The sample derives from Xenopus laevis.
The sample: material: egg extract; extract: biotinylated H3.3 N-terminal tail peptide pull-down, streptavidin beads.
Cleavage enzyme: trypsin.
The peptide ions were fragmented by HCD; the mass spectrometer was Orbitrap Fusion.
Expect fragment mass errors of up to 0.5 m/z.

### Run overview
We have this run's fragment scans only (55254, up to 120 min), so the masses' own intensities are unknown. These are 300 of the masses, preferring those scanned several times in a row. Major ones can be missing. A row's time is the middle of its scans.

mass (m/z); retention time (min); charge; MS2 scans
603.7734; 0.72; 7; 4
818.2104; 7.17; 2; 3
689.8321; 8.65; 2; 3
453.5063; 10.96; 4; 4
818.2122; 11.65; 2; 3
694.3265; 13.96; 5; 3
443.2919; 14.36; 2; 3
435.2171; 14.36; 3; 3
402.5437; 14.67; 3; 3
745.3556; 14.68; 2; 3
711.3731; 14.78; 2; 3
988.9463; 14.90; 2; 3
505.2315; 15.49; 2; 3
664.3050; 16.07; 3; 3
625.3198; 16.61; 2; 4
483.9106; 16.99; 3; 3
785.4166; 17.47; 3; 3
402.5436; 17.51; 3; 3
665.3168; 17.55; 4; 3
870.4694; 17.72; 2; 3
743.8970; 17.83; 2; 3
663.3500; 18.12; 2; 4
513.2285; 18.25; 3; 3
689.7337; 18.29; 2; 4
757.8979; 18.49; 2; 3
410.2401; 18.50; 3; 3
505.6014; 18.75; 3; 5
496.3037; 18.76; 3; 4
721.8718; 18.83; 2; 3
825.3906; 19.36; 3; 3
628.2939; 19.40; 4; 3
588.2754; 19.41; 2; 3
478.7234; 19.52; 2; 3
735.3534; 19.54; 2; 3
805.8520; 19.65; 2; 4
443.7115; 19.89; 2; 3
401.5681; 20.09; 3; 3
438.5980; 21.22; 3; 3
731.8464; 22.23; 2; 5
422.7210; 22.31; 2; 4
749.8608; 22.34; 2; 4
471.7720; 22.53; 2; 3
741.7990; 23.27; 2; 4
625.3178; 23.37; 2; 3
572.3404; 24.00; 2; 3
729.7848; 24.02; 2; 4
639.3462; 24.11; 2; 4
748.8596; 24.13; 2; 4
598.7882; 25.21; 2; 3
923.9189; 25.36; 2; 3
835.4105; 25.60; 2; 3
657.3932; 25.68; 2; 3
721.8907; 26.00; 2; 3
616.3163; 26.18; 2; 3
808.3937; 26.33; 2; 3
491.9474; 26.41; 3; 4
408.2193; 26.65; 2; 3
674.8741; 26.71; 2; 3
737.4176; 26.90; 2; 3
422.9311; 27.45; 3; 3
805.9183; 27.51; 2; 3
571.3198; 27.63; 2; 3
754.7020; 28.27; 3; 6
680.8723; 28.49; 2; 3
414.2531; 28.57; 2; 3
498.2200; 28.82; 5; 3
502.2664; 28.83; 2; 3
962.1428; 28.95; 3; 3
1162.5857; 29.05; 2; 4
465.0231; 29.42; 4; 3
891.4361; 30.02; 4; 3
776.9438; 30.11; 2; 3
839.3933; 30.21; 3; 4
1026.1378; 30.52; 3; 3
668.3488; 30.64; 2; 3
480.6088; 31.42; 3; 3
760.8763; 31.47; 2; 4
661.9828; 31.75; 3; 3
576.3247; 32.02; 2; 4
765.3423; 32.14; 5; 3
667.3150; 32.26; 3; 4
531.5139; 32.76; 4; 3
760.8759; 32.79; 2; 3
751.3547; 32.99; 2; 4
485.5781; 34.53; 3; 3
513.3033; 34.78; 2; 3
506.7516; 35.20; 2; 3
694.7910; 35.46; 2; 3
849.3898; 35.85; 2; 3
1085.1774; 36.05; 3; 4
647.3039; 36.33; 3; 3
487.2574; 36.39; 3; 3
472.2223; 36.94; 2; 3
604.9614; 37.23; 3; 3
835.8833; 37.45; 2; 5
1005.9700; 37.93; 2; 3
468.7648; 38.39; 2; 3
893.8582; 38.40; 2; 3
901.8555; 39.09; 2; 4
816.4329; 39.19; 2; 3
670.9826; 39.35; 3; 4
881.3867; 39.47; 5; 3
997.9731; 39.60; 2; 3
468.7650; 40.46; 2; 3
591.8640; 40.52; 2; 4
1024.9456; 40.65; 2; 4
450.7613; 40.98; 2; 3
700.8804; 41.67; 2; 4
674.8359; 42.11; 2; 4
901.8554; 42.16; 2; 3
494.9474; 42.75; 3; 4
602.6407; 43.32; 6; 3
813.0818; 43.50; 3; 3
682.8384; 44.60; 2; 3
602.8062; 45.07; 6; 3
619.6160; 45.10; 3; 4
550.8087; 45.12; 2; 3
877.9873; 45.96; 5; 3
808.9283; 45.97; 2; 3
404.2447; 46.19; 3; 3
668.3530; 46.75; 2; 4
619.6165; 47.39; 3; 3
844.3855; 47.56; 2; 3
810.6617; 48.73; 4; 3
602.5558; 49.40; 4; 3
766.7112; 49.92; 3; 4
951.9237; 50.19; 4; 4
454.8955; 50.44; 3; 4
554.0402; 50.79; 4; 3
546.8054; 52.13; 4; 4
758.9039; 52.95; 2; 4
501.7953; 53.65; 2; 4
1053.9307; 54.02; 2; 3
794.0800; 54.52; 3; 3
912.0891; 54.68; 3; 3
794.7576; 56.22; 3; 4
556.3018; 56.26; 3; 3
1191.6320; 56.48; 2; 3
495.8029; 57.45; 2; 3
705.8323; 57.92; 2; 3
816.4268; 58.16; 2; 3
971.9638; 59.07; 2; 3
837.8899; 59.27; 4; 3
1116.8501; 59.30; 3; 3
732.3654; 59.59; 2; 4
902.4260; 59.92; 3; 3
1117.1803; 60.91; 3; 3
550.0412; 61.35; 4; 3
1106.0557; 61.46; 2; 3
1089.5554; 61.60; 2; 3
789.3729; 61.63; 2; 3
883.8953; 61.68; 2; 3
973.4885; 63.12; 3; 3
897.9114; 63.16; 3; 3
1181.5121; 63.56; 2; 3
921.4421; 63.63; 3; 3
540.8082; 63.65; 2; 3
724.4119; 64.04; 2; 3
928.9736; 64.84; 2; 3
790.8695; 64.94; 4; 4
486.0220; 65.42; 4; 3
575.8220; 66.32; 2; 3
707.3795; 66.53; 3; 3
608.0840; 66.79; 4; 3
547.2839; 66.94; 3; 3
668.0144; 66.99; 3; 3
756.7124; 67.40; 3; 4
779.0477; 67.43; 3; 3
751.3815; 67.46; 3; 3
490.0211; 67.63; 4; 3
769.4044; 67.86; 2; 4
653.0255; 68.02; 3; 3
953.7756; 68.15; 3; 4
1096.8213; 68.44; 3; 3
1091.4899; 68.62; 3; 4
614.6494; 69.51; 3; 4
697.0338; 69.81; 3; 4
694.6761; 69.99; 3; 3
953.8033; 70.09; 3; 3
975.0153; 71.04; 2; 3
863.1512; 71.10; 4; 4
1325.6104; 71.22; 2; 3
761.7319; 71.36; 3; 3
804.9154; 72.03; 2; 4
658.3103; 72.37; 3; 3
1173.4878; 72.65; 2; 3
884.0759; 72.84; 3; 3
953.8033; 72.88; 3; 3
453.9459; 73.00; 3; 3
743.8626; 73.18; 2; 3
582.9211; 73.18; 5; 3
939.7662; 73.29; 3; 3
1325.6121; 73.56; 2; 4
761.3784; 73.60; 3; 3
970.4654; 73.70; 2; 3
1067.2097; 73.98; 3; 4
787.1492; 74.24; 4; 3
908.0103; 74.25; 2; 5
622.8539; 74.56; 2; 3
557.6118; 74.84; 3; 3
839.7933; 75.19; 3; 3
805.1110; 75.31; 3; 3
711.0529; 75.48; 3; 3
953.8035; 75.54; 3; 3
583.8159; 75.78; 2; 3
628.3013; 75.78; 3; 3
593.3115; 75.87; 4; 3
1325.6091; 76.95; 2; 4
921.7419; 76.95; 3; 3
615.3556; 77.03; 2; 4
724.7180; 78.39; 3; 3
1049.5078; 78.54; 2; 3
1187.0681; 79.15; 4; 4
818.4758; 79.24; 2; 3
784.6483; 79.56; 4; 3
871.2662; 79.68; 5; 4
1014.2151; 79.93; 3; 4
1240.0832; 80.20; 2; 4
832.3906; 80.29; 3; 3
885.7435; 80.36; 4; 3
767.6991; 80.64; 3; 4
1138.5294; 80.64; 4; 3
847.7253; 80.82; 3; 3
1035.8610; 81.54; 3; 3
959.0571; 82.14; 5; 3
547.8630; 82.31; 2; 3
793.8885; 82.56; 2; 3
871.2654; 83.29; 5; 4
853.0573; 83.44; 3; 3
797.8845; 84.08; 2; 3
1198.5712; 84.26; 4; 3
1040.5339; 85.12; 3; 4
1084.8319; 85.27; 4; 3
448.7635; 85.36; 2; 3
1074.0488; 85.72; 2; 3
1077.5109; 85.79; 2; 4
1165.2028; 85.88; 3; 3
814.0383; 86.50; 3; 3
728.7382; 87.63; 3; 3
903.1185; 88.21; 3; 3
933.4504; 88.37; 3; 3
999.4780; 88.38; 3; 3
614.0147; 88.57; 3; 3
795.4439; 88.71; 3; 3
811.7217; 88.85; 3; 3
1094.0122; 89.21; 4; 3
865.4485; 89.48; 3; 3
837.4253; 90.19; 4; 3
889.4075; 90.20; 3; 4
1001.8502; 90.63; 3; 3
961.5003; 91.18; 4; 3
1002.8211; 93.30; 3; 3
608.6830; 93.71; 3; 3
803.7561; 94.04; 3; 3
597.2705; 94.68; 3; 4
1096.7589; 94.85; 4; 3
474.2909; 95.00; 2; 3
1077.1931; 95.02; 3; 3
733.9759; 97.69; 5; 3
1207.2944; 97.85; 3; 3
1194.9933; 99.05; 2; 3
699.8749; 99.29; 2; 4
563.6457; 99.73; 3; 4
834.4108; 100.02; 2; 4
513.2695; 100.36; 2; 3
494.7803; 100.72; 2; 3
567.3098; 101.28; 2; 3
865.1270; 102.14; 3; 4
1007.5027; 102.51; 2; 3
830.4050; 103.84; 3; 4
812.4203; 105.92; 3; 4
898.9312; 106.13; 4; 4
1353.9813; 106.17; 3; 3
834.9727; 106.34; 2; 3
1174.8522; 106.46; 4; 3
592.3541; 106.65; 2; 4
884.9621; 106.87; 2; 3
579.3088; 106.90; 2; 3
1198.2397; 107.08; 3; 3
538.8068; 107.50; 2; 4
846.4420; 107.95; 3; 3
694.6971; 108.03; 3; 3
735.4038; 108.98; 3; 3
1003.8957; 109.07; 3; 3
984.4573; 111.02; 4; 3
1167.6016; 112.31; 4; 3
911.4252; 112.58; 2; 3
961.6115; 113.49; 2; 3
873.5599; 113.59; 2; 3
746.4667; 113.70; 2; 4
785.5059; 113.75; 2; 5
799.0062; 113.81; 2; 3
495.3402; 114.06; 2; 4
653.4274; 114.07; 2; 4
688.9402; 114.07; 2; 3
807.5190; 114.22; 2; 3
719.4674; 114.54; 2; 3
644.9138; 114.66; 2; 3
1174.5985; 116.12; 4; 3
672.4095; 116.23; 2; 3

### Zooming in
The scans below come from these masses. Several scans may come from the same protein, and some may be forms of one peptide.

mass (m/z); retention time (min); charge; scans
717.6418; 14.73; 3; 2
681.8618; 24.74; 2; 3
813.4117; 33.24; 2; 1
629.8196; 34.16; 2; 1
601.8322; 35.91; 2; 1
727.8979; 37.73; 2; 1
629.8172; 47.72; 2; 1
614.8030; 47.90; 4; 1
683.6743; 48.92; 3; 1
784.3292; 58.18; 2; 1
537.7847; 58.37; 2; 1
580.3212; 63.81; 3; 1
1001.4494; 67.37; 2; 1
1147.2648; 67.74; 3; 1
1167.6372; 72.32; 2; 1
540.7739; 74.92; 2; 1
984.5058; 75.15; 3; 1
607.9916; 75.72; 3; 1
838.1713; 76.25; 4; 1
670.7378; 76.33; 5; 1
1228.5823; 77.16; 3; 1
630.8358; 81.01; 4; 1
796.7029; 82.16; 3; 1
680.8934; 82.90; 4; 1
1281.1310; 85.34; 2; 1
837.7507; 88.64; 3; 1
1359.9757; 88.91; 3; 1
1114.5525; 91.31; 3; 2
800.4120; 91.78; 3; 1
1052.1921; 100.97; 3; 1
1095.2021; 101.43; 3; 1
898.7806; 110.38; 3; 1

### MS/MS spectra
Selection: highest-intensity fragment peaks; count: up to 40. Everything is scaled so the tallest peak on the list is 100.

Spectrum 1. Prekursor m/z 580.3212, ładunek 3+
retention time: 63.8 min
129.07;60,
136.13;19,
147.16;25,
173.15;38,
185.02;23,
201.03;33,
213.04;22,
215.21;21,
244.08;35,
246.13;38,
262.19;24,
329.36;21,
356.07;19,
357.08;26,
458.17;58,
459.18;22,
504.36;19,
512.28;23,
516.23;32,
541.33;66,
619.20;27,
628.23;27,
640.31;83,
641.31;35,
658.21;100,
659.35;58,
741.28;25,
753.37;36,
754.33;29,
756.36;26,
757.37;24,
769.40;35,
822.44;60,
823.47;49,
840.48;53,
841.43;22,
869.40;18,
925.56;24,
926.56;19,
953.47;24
Candidate: VRLGDVISIQPCPDVK (prob. 0.99)
From: Transitional endoplasmic reticulum ATPase (vcp, P23787)
Peak assignments:
129.07  y_1-H2O or b_2++
147.16  y_1
185.02  b_3++
246.13  y_2
458.17  y_4
459.18  y_4 isotope
541.33  b_10++ or b_5
640.31  b_6
658.21  y_6
753.37  b_7
822.44  b_8-H2O
840.48  b_8
841.43  b_8 isotope
953.47  b_9

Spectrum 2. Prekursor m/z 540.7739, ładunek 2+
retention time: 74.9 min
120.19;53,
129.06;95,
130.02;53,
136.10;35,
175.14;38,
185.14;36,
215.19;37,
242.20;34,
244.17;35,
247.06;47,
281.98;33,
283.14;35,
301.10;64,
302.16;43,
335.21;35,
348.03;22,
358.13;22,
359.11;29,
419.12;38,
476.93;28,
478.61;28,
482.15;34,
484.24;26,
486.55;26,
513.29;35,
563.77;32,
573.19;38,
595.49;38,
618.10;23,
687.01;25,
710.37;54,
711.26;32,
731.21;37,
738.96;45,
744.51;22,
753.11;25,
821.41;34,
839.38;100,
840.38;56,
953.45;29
Candidate: GALEDIFGMK (prob. 0.99)
From: Origin recognition complex subunit 4 (orc4, O93479)
Peak assignments:
120.19  F immonium
129.06  b_2
242.20  b_3
335.21  y_3
476.93  y_8++
482.15  y_4
595.49  y_5
710.37  y_6
711.26  y_6 isotope
839.38  y_7
840.38  y_7 isotope

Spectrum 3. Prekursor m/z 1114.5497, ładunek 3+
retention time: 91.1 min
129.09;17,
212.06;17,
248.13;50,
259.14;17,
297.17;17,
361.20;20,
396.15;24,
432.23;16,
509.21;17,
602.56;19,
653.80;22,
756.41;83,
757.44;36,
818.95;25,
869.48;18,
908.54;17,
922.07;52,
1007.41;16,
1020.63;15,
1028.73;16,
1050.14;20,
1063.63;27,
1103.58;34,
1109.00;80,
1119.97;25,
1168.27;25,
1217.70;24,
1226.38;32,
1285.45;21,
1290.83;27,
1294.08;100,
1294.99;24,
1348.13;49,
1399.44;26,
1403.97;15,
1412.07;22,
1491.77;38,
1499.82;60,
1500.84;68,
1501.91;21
Candidate: SGNFNKDEDSETFSFHPSVISFLPGGLAITK (prob. 0.99)
From: Uncharacterized protein (XELAEV_18044446mg, A0A974H3D2)
Peak assignments:
129.09  y_1-H2O
248.13  y_2
259.14  b_3
361.20  y_3
432.23  y_4
509.21  y_10++
602.56  y_6
756.41  y_8
757.44  y_8 isotope
818.95  y_16++
869.48  y_9
922.07  b_16++
1007.41  b_9
1028.73  y_28+++
1063.63  b_19++
1103.58  y_11
1119.97  b_20++
1168.27  y_22++
1294.08  b_23++
1348.13  y_25++
1399.44  b_26++
1412.07  y_26++
1499.82  y_15
1500.84  y_15 isotope

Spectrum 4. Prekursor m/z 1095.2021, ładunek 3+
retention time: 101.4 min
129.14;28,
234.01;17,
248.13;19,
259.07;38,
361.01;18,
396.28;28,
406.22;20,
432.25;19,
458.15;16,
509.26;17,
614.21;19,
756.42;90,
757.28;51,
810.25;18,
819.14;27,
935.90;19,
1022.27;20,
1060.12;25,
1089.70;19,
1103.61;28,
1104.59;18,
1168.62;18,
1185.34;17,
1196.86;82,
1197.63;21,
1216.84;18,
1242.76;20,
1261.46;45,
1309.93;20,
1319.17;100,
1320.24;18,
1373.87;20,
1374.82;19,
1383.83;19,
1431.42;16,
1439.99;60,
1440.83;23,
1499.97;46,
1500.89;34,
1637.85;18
Candidate: SGNFNQDEGSETFSFHPSVISFLPGGLAITK (prob. 0.99)
From: a variant or close relative of Uncharacterized protein (XELAEV_18044446mg, A0A974H3D2)
Peak assignments:
129.14  y_1-H2O
248.13  y_2
259.07  b_3
406.22  b_4
432.25  y_4
509.26  y_10++
756.42  y_8
757.28  y_8 isotope
819.14  y_16++
935.90  y_18++
1060.12  y_20++
1103.61  y_11
1104.59  y_11 isotope
1196.86  y_23++
1216.84  y_12
1261.46  y_24++
1373.87  y_26-H2O++
1439.99  y_27++
1499.97  y_15
1500.89  y_15 isotope

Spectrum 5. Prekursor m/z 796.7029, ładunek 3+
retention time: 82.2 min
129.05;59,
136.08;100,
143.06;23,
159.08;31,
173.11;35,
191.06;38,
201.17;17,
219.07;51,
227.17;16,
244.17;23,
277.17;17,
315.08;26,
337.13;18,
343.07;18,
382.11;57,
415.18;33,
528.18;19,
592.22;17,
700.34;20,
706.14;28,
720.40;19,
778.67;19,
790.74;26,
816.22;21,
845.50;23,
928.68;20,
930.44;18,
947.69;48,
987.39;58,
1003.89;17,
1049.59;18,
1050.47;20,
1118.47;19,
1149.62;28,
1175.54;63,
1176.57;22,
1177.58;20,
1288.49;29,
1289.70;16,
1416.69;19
Candidate: SMYIWQYQLGMGSESVLHCR (prob. 0.99)
From: Uncharacterized protein (XELAEV_18044446mg, A0A974H3D2)
Peak assignments:
136.08  Y immonium
159.08  W immonium
191.06  a_2
219.07  b_2
382.11  b_3
415.18  y_3
528.18  y_4
845.50  y_15-H2O++
930.44  y_8
947.69  y_16++
987.39  y_9
1003.89  y_17++
1118.47  y_10
1175.54  y_11
1176.57  y_11 isotope
1288.49  y_12
1416.69  y_13

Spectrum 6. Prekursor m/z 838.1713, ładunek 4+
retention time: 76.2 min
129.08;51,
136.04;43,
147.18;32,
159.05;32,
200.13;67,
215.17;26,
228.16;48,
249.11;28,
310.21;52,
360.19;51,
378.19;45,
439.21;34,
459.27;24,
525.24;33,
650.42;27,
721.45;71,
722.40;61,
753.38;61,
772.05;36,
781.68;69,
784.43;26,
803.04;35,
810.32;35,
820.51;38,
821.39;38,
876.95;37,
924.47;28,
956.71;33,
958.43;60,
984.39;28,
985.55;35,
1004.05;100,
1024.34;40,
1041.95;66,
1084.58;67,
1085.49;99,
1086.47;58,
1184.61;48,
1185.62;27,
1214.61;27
Candidate: NIIHGSDSVDSANKEIALWFKDEELVEYK (prob. 0.90)
From: Nucleoside diphosphate kinase A2 (P70011)
Peak assignments:
129.08  y_1-H2O
136.04  Y immonium
147.18  y_1
159.05  W immonium
200.13  a_2
228.16  b_2
310.21  y_2
439.21  y_3
650.42  y_10++
784.43  b_15++
956.71  y_15++
958.43  y_25+++
1004.05  y_26+++
1024.34  y_8

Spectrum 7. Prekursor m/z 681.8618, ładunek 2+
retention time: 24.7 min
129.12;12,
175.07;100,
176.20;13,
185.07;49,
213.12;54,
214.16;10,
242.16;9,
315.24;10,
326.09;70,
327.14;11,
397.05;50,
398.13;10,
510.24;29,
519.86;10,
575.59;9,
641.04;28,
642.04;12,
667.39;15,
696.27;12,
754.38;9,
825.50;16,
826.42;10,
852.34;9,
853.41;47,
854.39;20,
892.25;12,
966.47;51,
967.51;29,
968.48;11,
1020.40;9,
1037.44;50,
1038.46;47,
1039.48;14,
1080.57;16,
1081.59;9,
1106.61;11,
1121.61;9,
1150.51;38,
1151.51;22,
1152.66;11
Candidate: unassigned

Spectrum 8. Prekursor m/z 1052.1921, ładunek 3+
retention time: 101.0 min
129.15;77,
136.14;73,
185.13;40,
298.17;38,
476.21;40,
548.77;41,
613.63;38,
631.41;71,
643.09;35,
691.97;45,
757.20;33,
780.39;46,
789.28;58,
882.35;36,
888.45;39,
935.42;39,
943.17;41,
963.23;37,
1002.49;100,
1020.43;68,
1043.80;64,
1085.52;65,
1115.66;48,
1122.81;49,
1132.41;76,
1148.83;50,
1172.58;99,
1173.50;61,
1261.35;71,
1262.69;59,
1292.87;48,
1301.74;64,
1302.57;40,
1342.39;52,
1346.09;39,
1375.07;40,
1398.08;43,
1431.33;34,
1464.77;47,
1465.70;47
Candidate: RTLSSSTQASIEIDSLYEGIDFYTSITR isolated at M+1 (prob. 0.75); else RTLSSSTQASIEIDSLYEGIDFYTSLTR isolated at M+1 (prob. 0.15)
From: Heat shock 70 kDa protein (hspa8.L, Q7ZTK6)
Peak assignments for the leading candidate:
129.15  a_1
136.14  Y immonium
476.21  y_4
631.41  b_12++
1002.49  y_8
1020.43  b_19++
1115.66  y_9
1132.41  b_11
1172.58  y_10
1173.50  y_10 isotope
1301.74  y_11
1302.57  y_11 isotope
1464.77  y_12
1465.70  y_12 isotope

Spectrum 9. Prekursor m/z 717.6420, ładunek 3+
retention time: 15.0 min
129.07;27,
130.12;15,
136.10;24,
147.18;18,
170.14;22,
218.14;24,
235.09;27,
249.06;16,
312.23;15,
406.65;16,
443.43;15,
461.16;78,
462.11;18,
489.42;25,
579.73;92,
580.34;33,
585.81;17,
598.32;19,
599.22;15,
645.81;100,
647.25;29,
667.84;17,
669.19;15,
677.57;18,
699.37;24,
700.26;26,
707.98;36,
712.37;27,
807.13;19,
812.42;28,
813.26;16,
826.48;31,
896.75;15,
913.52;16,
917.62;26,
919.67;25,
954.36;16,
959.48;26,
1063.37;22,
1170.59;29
Candidate: NMNKDEDSEEFTLHPNCK (prob. 0.90)
From: Uncharacterized protein (XELAEV_18044446mg, A0A974H3D2)
Peak assignments:
129.07  y_1-H2O
147.18  y_1
218.14  a_2
406.65  y_10+++ or y_7++
461.16  y_4
462.11  y_4 isotope
580.34  y_5-H2O
598.32  y_5
669.19  b_17+++
812.42  y_7
813.26  y_7 isotope
896.75  y_15++
959.48  y_8
1063.37  b_9

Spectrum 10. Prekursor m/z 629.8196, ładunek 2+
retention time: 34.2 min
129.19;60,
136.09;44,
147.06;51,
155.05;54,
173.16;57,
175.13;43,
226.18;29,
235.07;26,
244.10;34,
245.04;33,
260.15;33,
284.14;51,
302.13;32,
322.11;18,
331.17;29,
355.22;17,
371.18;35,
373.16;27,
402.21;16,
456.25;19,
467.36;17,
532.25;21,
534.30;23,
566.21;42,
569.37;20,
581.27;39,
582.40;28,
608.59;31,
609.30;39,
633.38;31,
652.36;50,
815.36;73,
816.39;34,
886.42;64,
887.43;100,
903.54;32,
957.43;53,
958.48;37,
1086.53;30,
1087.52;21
Candidate: ATEAAYASYALK (prob. 0.99)
From: RNA-binding protein 14 (rbm14.L, Q32N78)
Peak assignments:
136.09  Y immonium
147.06  y_1
155.05  b_2-H2O
173.16  b_2
260.15  y_2
284.14  b_3-H2O
302.13  b_3
331.17  y_3
355.22  b_4-H2O
373.16  b_4
581.27  y_5
652.36  y_6
815.36  y_7
816.39  y_7 isotope
886.42  y_8
957.43  y_9
958.48  y_9 isotope
1086.53  y_10
1087.52  y_10 isotope

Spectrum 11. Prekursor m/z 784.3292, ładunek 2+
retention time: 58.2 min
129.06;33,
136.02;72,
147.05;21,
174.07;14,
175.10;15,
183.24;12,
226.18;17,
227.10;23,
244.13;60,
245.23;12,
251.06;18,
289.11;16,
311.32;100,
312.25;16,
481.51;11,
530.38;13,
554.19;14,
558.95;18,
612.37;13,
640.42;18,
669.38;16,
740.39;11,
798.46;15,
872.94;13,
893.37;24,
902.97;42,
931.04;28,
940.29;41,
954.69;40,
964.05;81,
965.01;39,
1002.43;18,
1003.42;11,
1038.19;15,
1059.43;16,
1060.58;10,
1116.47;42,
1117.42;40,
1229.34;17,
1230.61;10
Candidate: (ac)-MDYGGGFEDHELR (prob. 0.99)
From: Maternal DNA replication licensing factor mcm3 (mmcm3, P49739)
Peak assignments:
136.02  Y immonium
174.07  b_1
175.10  y_1
289.11  b_2
530.38  y_9++
554.19  y_4
558.95  y_10++
640.42  y_11++
669.38  y_5
798.46  y_6
1002.43  y_8
1003.42  y_8 isotope
1059.43  y_9
1060.58  y_9 isotope
1116.47  y_10

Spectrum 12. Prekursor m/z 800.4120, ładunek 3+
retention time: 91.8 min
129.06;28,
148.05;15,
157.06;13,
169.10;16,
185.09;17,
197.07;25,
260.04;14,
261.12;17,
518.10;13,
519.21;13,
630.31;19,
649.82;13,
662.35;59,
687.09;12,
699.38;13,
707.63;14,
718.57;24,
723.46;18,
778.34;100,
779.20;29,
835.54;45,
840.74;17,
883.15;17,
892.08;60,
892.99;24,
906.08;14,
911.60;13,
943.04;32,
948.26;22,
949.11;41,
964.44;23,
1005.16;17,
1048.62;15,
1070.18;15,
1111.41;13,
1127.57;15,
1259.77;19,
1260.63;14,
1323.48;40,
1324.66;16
Candidate: unassigned

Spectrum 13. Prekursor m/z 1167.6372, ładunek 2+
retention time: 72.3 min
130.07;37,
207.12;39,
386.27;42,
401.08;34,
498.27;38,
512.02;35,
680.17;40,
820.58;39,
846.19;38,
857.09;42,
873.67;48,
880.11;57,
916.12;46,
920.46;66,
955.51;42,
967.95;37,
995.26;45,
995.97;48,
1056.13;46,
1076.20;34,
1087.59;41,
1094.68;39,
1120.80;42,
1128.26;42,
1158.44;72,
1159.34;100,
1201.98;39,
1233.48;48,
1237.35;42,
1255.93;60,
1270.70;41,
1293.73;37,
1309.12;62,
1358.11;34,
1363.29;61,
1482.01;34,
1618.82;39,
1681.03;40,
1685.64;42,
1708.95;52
Candidate: EVDIGIPDSTGRLEILQIHTK (prob. 0.60)
From: Transitional endoplasmic reticulum ATPase (vcp, P23787), if the peptide is right
Peak assignments:
498.27  y_4
995.97  y_18++
1094.68  y_9
1158.44  precursor-H2O++
1708.95  b_16

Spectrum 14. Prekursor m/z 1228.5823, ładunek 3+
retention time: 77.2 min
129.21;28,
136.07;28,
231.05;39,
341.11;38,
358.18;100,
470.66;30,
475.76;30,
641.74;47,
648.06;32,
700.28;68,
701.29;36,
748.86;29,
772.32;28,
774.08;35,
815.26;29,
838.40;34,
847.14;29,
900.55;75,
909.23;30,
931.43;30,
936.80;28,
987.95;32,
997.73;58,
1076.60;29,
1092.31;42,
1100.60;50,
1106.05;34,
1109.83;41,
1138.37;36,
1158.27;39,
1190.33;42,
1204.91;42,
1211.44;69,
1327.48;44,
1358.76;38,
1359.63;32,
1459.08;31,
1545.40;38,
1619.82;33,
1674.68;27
Candidate: TEYGGSSVNTERENWTQATDVEESLSITLQPNK (prob. 0.90)
From: Uncharacterized protein (XELAEV_18044446mg, A0A974H3D2)
Peak assignments:
129.21  y_1-H2O
136.07  Y immonium
231.05  b_2
358.18  y_3
641.74  b_12++
700.28  y_6
701.29  y_6 isotope
847.14  b_15-H2O++
900.55  y_8
936.80  y_17++
987.95  y_18++
1100.60  y_10
1358.76  y_12
1359.63  y_12 isotope
1545.40  y_27++

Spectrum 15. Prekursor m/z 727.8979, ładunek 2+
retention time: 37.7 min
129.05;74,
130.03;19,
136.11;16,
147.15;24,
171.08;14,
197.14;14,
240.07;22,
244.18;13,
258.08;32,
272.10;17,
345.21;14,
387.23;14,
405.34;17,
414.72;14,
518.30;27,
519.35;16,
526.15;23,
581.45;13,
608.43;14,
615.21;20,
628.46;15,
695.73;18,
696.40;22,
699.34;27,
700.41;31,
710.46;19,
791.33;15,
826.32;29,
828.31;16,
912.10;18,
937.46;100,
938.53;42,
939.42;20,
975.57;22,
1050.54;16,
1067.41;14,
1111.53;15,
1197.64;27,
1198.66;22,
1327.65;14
Candidate: KEFLPYGTITSAK (prob. 0.99)
From: Embryonic polyadenylate-binding protein A (epabp-a, Q98SP8)
Peak assignments:
129.05  y_1-H2O
136.11  Y immonium
147.15  y_1
240.07  b_2-H2O
258.08  b_2
387.23  b_3-H2O
405.34  b_3
518.30  b_4
519.35  y_5
615.21  b_5
937.46  y_9
938.53  y_9 isotope
1050.54  y_10
1197.64  y_11
1198.66  y_11 isotope

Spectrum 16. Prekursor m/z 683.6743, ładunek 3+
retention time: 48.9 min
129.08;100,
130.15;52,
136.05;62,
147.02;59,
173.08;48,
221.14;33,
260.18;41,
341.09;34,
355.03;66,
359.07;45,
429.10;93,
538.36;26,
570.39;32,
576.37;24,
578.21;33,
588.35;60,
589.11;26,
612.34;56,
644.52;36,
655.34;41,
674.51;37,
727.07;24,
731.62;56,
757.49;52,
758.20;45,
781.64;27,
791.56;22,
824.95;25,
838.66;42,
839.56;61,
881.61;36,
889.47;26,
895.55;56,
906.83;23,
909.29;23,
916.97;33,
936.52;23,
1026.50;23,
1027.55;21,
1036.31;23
Candidate: DGDHYVAHKDDLFYIIK (prob. 0.99)
From: Uncharacterized protein (XELAEV_18044446mg, A0A974H3D2)
Peak assignments:
129.08  y_1-H2O
136.05  Y immonium
147.02  y_1
173.08  b_2
260.18  y_2
578.21  y_9++
588.35  b_5 or y_14+++
731.62  y_12++
757.49  b_13++
758.20  b_7
881.61  y_14++
895.55  b_15++
1026.50  y_8

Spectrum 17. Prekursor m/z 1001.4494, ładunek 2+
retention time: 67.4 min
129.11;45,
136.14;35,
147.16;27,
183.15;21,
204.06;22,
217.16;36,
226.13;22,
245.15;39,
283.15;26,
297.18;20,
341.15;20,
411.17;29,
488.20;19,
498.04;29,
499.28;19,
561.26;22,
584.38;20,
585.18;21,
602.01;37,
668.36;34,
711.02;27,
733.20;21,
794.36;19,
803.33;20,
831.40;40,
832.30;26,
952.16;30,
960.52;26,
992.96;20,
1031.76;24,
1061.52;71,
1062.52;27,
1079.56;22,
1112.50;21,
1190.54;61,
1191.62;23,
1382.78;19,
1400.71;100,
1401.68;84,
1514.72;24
Candidate: DEENNPLETEYGLSTYK (prob. 0.99)
From: Maternal DNA replication licensing factor mcm3 (mmcm3, P49739)
Peak assignments:
129.11  y_1-H2O
136.14  Y immonium
147.16  y_1
217.16  a_2
245.15  b_2
411.17  y_3
488.20  b_4
585.18  b_5-NH3
602.01  b_5
668.36  y_6
794.36  b_7-H2O
831.40  y_7
832.30  y_7 isotope
960.52  y_8
1061.52  y_9
1062.52  y_9 isotope
1190.54  y_10
1191.62  y_10 isotope
1382.78  y_12-H2O
1400.71  y_12
1401.68  y_12 isotope
1514.72  y_13

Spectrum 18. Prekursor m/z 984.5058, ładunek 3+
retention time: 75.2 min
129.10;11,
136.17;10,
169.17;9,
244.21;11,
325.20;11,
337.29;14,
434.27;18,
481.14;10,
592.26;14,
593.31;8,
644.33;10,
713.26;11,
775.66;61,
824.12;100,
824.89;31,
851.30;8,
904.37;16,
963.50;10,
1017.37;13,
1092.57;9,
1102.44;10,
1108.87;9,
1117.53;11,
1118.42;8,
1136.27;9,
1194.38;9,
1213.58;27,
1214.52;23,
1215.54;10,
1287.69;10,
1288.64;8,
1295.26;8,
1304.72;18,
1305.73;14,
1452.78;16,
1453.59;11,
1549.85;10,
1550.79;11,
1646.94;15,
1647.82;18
Candidate: QSGPQSQPAPLNVPPPAAPVLGTVNDENR isolated at M+1 (prob. 0.85)
From: Protein LSM14 homolog B-B (lsm14b-b, Q498K9)
Peak assignments:
481.14  b_5-NH3
713.26  b_7
775.66  y_15++
824.12  y_16++
904.37  y_8
1017.37  y_9
1213.58  y_11
1214.52  y_11 isotope
1287.69  b_13-NH3
1288.64  b_13-NH3 isotope
1304.72  b_13
1305.73  b_13 isotope
1452.78  y_14
1453.59  y_14 isotope
1549.85  y_15
1550.79  y_15 isotope
1646.94  y_16
1647.82  y_16 isotope

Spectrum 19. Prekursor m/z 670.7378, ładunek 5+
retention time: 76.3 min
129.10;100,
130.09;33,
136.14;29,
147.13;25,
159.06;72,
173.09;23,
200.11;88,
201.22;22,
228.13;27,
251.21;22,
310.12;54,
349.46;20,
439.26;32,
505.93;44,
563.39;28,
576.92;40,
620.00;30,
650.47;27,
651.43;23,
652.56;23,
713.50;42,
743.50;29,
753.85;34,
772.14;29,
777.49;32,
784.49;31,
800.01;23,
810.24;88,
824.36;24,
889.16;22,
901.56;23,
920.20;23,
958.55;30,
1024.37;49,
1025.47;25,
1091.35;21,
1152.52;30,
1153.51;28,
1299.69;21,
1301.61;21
The same neutral mass as scan 6, at another charge and at about the same time. Recurring here: that scan's b_2, b_15++, y_1, y_2, y_3, y_8 and y_10++.
Candidate: NIIHGSDSVDSANKEIALWFKDEELVEYK (prob. 0.99)
From: Nucleoside diphosphate kinase A2 (P70011)
Peak assignments:
129.10  y_1-H2O
136.14  Y immonium
147.13  y_1
159.06  W immonium
200.11  a_2
228.13  b_2
310.12  y_2
439.26  y_3
563.39  b_11++
576.92  y_9++
650.47  y_10++
743.50  y_11++
784.49  b_15++
800.01  y_12++
824.36  b_8
1024.37  y_8
1025.47  y_8 isotope
1152.52  y_9
1153.51  y_9 isotope
1299.69  y_10

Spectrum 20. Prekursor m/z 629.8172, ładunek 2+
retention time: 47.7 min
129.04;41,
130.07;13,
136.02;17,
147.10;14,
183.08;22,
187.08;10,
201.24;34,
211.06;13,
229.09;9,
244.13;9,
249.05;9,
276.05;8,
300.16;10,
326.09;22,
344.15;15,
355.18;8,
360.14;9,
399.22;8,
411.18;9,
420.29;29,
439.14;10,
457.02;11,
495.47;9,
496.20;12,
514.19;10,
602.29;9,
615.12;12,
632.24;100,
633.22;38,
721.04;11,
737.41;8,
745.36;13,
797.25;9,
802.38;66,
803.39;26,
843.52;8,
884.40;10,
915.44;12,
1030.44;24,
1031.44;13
Candidate: EVDIGIPDSTGR (prob. 0.99)
From: Transitional endoplasmic reticulum ATPase (vcp, P23787)
Peak assignments:
201.24  a_2
211.06  b_2-H2O
229.09  b_2
326.09  b_3-H2O
344.15  b_3
420.29  y_4
439.14  b_4-H2O
496.20  b_5-H2O
514.19  b_5
632.24  y_6
633.22  y_6 isotope
745.36  y_7
802.38  y_8
803.39  y_8 isotope
915.44  y_9
1030.44  y_10
1031.44  y_10 isotope

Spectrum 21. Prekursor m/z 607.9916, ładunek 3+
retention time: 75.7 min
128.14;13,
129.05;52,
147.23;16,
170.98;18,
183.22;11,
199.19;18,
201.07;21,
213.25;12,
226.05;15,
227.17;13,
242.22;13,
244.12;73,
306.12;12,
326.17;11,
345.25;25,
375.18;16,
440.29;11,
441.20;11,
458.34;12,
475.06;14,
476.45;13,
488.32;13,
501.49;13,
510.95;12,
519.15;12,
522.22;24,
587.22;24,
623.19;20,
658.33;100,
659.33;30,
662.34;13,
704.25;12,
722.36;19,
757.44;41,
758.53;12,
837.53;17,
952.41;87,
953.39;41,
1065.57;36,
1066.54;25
Candidate: GVEHVTVDDLVAEITPK (prob. 0.99)
From: Transcription and mRNA export factor ENY2 (eny2, Q3KPT5)
Peak assignments:
129.05  a_2 or y_1-H2O
147.23  y_1
226.05  y_2-H2O
244.12  y_2
345.25  y_3
440.29  y_4-H2O
441.20  y_4-NH3
458.34  y_4
522.22  b_5
587.22  y_5
623.19  b_6
658.33  y_6
659.33  y_6 isotope
722.36  b_7
757.44  y_7
758.53  y_7 isotope
837.53  b_8
952.41  b_9
953.39  b_9 isotope
1065.57  b_10
1066.54  b_10 isotope

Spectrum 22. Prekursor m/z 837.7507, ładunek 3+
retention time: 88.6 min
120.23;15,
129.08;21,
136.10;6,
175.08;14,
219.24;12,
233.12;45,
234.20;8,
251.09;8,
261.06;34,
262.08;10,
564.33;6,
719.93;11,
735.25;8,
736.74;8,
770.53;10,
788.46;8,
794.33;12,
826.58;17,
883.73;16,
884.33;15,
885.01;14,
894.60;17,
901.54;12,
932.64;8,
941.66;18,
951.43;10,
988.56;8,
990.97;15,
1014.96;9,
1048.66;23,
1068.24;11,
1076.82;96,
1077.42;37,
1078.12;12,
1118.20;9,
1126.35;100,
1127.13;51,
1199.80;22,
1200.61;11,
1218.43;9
Candidate: IFVGNVDDRTTQEEITELFER (prob. 0.99)
From: RNA-binding protein 14 (rbm14.L, Q32N78)
Peak assignments:
120.23  F immonium
175.08  y_1
233.12  a_2
261.06  b_2
564.33  y_4
794.33  y_6
826.58  y_13++
883.73  y_14++
941.66  y_15++
988.56  a_9
990.97  y_16++
1076.82  y_18++
1126.35  y_19++
1199.80  y_20++
1218.43  b_11

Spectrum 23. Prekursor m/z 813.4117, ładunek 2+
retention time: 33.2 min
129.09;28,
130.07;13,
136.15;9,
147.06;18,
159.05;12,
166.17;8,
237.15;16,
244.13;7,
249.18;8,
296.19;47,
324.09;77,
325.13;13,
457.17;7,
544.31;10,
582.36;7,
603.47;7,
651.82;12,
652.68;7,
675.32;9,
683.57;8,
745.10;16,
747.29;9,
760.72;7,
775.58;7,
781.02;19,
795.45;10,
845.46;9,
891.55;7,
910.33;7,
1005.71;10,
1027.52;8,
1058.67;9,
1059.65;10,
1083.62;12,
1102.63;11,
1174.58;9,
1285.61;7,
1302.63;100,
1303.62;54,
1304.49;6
Candidate: HWPFNVVSDSGRPK (prob. 0.99)
From: a variant or close relative of Heat shock 70 kDa protein (hspa8.L, Q7ZTK6)
Peak assignments:
129.09  y_1-H2O
147.06  y_1
159.05  W immonium
244.13  y_2
296.19  a_2
324.09  b_2
457.17  y_4
544.31  y_5
603.47  y_11++
651.82  y_12++
745.10  y_13++
845.46  y_8
1058.67  y_10
1285.61  y_12-NH3
1302.63  y_12
1303.62  y_12 isotope

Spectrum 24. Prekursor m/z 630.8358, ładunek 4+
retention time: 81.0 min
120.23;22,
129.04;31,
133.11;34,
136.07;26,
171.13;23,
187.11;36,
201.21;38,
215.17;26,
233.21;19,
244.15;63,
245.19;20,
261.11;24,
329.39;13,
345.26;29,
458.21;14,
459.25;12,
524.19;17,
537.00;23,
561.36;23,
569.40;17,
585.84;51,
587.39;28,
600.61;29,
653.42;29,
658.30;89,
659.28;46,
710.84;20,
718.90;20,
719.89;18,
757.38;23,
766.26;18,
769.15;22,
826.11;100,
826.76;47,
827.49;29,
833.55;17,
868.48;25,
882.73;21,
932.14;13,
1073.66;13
Relative to scan 21, this peptide measures about 698.36 Da heavier. The peaks in common include that scan's y_2, y_3, y_4, y_5, y_6 and y_7.
Candidate: DVINEKGVEHVTVDDLVAEITPK (prob. 0.99)
From: Transcription and mRNA export factor ENY2 (eny2, Q3KPT5)
Peak assignments:
129.04  y_1-H2O
187.11  a_2
215.17  b_2
244.15  y_2
345.26  y_3
458.21  y_4
561.36  b_10++
569.40  y_5-H2O
587.39  y_5
600.61  y_11++
658.30  y_6
659.28  y_6 isotope
710.84  b_13++
757.38  y_7
769.15  y_14++
826.11  b_15++
827.49  a_8
833.55  y_15++
882.73  b_16++
932.14  b_17++

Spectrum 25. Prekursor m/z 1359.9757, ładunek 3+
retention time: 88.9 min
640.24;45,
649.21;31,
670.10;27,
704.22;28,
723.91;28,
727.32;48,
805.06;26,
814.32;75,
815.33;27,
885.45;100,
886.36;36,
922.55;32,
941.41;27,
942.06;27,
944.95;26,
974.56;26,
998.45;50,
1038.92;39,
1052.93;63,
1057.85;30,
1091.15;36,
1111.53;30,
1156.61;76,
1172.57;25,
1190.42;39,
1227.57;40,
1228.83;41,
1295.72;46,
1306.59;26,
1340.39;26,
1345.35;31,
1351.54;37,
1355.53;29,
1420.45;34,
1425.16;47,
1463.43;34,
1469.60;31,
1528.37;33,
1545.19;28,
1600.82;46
Candidate: YRSELAGYGNLASGYSGQASALASYANQASALASSYSSQR (prob. 0.90)
From: RNA-binding protein 14 (rbm14.L, Q32N78)
Peak assignments:
640.24  y_5
649.21  b_5
727.32  y_6
814.32  y_7
815.33  y_7 isotope
885.45  y_8
886.36  y_8 isotope
998.45  y_9
1052.93  b_21++
1111.53  b_10
1156.61  y_11
1227.57  y_12
1295.72  b_12
1355.53  y_13
1469.60  y_14

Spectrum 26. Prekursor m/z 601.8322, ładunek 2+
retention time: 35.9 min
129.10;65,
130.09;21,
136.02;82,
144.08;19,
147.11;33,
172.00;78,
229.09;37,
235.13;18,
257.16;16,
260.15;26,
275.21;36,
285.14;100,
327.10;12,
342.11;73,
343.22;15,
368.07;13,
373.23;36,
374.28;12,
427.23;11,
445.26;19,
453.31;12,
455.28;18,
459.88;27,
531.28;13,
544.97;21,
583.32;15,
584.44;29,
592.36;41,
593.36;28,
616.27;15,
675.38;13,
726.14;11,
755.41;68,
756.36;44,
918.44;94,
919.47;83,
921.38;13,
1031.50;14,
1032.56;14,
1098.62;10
Candidate: NGLYYFGIKK (prob. 0.99)
From: Uncharacterized protein (XELAEV_18044446mg, A0A974H3D2)
Peak assignments:
129.10  y_1-H2O
136.02  Y immonium
144.08  a_2
147.11  y_1
172.00  b_2
257.16  a_3 or y_2-H2O
275.21  y_2
285.14  b_3
427.23  y_4-H2O
445.26  y_4
459.88  y_7++
544.97  y_9++
592.36  y_5
755.41  y_6
918.44  y_7
1031.50  y_8

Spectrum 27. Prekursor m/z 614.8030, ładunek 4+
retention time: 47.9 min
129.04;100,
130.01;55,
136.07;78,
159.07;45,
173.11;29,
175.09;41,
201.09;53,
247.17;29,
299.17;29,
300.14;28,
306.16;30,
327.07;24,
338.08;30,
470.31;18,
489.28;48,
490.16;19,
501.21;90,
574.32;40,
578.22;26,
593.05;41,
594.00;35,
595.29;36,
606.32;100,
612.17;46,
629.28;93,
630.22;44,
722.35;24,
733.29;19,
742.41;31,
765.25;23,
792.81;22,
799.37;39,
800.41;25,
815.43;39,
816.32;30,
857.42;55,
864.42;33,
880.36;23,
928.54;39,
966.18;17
Candidate: KYYYFVKPHDEWGLQYYR isolated at M+1 (prob. 0.99)
From: Uncharacterized protein (XELAEV_18044446mg, A0A974H3D2)
Peak assignments:
136.07  Y immonium
159.07  W immonium
175.09  y_1
338.08  y_2
501.21  y_3
629.28  y_4
630.22  y_4 isotope
722.35  y_16+++
742.41  y_5
765.25  b_5
799.37  y_6
800.41  y_6 isotope
857.42  b_13++
864.42  b_6

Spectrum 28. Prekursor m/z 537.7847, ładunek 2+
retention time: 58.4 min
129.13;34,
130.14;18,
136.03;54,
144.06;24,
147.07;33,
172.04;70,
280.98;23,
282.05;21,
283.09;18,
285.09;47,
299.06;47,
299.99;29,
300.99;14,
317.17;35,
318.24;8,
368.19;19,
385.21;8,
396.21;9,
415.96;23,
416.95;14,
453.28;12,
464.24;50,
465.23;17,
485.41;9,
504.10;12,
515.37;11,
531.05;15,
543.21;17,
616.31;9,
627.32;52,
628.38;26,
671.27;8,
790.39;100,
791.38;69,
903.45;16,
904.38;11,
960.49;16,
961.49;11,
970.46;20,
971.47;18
Relative to scan 26, this peptide measures about 128.09 Da lighter. Recurring here: that scan's b_2, b_3 and y_1. Moved by the same mass, divided by the ion's charge: that scan's y_4 to 317.17 (y_3 here), y_5 to 464.24 (y_4 here), y_6 to 627.32 (y_5 here), y_7 to 790.39 (y_6 here), y_7++ to 396.21 (y_6++ here).
Candidate: NGLYYFGIK (prob. 0.99)
From: Uncharacterized protein (XELAEV_18044446mg, A0A974H3D2)
Peak assignments:
129.13  y_1-H2O
136.03  Y immonium
144.06  a_2
147.07  y_1
172.04  b_2
285.09  b_3
317.17  y_3
396.21  y_6++
464.24  y_4
465.23  y_4 isotope
627.32  y_5
628.38  y_5 isotope
790.39  y_6
903.45  y_7
904.38  y_7 isotope
960.49  y_8
961.49  y_8 isotope

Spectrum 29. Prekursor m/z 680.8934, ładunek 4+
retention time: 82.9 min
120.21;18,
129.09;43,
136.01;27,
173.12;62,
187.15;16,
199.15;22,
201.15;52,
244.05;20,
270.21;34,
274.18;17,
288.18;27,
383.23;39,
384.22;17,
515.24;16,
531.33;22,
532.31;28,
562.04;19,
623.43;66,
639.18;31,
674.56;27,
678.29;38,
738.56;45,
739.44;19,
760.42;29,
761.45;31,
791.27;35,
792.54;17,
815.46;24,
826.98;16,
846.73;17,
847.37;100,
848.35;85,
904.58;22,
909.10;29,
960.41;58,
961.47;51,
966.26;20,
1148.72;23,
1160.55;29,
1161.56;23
Candidate: KKPDILKDLAPGAQPPFLLFAGEVR (prob. 0.90)
From: Chloride intracellular channel protein (clic1.L, Q6GP73)
Peak assignments:
120.21  F immonium
129.09  b_2++
274.18  y_2
531.33  y_5
562.04  b_10++
623.43  y_11++
639.18  b_12++
674.56  b_13++
678.29  y_6
738.56  b_14++
791.27  y_7
904.58  y_8
909.10  b_17++
1148.72  y_10

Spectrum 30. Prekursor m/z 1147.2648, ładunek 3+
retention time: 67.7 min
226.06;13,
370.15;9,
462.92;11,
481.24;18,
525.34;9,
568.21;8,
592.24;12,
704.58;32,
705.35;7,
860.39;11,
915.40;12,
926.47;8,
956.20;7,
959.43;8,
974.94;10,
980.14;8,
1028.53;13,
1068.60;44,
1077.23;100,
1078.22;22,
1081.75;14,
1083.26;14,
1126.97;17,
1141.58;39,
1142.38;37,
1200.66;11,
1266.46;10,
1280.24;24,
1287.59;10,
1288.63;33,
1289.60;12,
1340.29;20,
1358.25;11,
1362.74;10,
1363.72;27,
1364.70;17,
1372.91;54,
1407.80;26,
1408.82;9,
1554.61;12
Candidate: (pyro)-QSGPQSQPAPLNVPPPAAPVLGTVNDENRRPPR (prob. 0.90)
From: Protein LSM14 homolog B-B (lsm14b-b, Q498K9)
Peak assignments:
462.92  y_7++
481.24  b_5
525.34  y_4
568.21  b_6
959.43  b_20++
980.14  y_18++
1028.53  y_19++
1077.23  y_20++
1126.97  y_21++
1141.58  precursor-H2O+++
1287.59  b_13
1288.63  y_24++
1363.72  y_26-H2O++
1372.91  y_26++

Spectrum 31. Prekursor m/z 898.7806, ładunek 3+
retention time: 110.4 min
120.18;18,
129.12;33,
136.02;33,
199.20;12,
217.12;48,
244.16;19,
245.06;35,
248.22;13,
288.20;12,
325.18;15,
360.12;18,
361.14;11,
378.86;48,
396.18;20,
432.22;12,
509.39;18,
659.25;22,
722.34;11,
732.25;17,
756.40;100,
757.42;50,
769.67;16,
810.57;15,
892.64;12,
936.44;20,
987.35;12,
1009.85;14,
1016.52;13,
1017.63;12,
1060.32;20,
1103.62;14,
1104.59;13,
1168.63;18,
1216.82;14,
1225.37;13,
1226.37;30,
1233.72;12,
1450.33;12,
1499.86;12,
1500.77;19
Compared with scan 3, the neutral mass is about 647.31 Da lighter. The peaks in common include that scan's y_2, y_4, y_8, y_11 and y_15. Moved by the same mass: that scan's b_9 to 360.12 (b_3 here).
Candidate: DEDSETFSFHPSVISFLPGGLAITK (prob. 0.99)
From: Uncharacterized protein (XELAEV_18044446mg, A0A974H3D2)
Peak assignments:
120.18  F immonium
129.12  y_1-H2O
217.12  a_2
245.06  b_2
248.22  y_2
360.12  b_3
378.86  y_8++
432.22  y_4
659.25  y_7 or b_6-H2O
756.40  y_8
757.42  y_8 isotope
892.64  y_17++
936.44  y_18++
1009.85  y_19++ or b_18-H2O++
1016.52  y_10
1060.32  y_20++
1103.62  y_11
1216.82  y_12 or y_23-H2O++
1225.37  y_23++
1499.86  y_15

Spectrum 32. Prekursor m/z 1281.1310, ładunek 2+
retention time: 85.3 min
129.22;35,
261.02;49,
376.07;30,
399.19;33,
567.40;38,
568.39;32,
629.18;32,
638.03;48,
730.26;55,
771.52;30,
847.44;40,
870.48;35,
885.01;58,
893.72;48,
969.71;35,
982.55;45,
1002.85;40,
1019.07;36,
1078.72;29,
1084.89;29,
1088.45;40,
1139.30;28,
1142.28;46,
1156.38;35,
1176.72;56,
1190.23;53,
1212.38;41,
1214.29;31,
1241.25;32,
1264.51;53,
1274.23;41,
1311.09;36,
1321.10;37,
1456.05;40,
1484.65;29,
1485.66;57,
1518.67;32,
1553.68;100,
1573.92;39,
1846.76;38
Candidate: unassigned

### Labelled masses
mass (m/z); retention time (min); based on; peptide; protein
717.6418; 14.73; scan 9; NMNKDEDSEEFTLHPNCK; Uncharacterized protein (A0A974H3D2)
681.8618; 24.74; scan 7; unknown; -
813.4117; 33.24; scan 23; HWPFNVVSDSGRPK; a variant or close relative of hspa8.L
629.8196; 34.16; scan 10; ATEAAYASYALK; rbm14.L
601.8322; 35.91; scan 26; NGLYYFGIKK; Uncharacterized protein (A0A974H3D2)
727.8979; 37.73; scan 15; KEFLPYGTITSAK; epabp-a
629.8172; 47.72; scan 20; EVDIGIPDSTGR; vcp
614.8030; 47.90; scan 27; KYYYFVKPHDEWGLQYYR isolated at M+1; Uncharacterized protein (A0A974H3D2)
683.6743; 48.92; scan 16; DGDHYVAHKDDLFYIIK; Uncharacterized protein (A0A974H3D2)
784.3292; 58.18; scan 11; (ac)-MDYGGGFEDHELR; mmcm3
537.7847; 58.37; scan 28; NGLYYFGIK; Uncharacterized protein (A0A974H3D2)
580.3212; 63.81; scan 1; VRLGDVISIQPCPDVK; vcp
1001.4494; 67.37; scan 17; DEENNPLETEYGLSTYK; mmcm3
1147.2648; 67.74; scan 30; (pyro)-QSGPQSQPAPLNVPPPAAPVLGTVNDENRRPPR; lsm14b-b
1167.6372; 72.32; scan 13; EVDIGIPDSTGRLEILQIHTK (uncertain); vcp, if the peptide is right
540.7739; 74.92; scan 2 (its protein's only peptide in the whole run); GALEDIFGMK; orc4 (rests on one peptide)
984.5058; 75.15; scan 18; QSGPQSQPAPLNVPPPAAPVLGTVNDENR isolated at M+1; lsm14b-b
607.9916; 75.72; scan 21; GVEHVTVDDLVAEITPK; eny2
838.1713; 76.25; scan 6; NIIHGSDSVDSANKEIALWFKDEELVEYK; Nucleoside diphosphate kinase A2 (P70011)
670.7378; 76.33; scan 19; NIIHGSDSVDSANKEIALWFKDEELVEYK; Nucleoside diphosphate kinase A2 (P70011)
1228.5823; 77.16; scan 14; TEYGGSSVNTERENWTQATDVEESLSITLQPNK; Uncharacterized protein (A0A974H3D2)
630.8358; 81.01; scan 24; DVINEKGVEHVTVDDLVAEITPK; eny2
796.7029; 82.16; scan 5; SMYIWQYQLGMGSESVLHCR; Uncharacterized protein (A0A974H3D2)
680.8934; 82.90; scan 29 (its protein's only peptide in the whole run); KKPDILKDLAPGAQPPFLLFAGEVR; clic1.L (rests on one peptide)
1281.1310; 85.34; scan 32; unknown; -
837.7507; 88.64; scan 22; IFVGNVDDRTTQEEITELFER; rbm14.L
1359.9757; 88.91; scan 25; YRSELAGYGNLASGYSGQASALASYANQASALASSYSSQR; rbm14.L
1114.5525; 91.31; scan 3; SGNFNKDEDSETFSFHPSVISFLPGGLAITK; Uncharacterized protein (A0A974H3D2)
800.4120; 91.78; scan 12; unknown; -
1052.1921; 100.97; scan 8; RTLSSSTQASIEIDSLYEGIDFYTSITR isolated at M+1 (I or L uncertain); hspa8.L
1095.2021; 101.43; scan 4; SGNFNQDEGSETFSFHPSVISFLPGGLAITK; a variant or close relative of Uncharacterized protein (A0A974H3D2)
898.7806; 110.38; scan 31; DEDSETFSFHPSVISFLPGGLAITK; Uncharacterized protein (A0A974H3D2)

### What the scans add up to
- Scans 1 and 20: 2 peptides of Transitional endoplasmic reticulum ATPase (vcp, P23787). These scans cover residues 94-109 and 366-377 of its 805 residues. Scan 13 may belong here too.
- Scans 3, 4, 5, 9, 14, 16, 26, 27, 28 and 31: 10 peptides of Uncharacterized protein (XELAEV_18044446mg, A0A974H3D2) or of its close relatives.
- Scans 8 and 23: 2 peptides of Heat shock 70 kDa protein (hspa8.L, Q7ZTK6) or of its close relatives.
- Scans 10, 22 and 25: 3 peptides of RNA-binding protein 14 (rbm14.L, Q32N78). These scans cover residues 10-30, 188-199 and 251-290 of its 467 residues.
- Scans 11 and 17: 2 peptides of Maternal DNA replication licensing factor mcm3 (mmcm3, P49739). These scans cover residues 1-13 and 178-194 of its 807 residues.
- Scans 18 and 30: 2 peptides of Protein LSM14 homolog B-B (lsm14b-b, Q498K9). These scans cover residues 184-216 of its 380 residues.
- Scans 21 and 24: 2 peptides of Transcription and mRNA export factor ENY2 (eny2, Q3KPT5). These scans cover residues 47-69 of its 96 residues.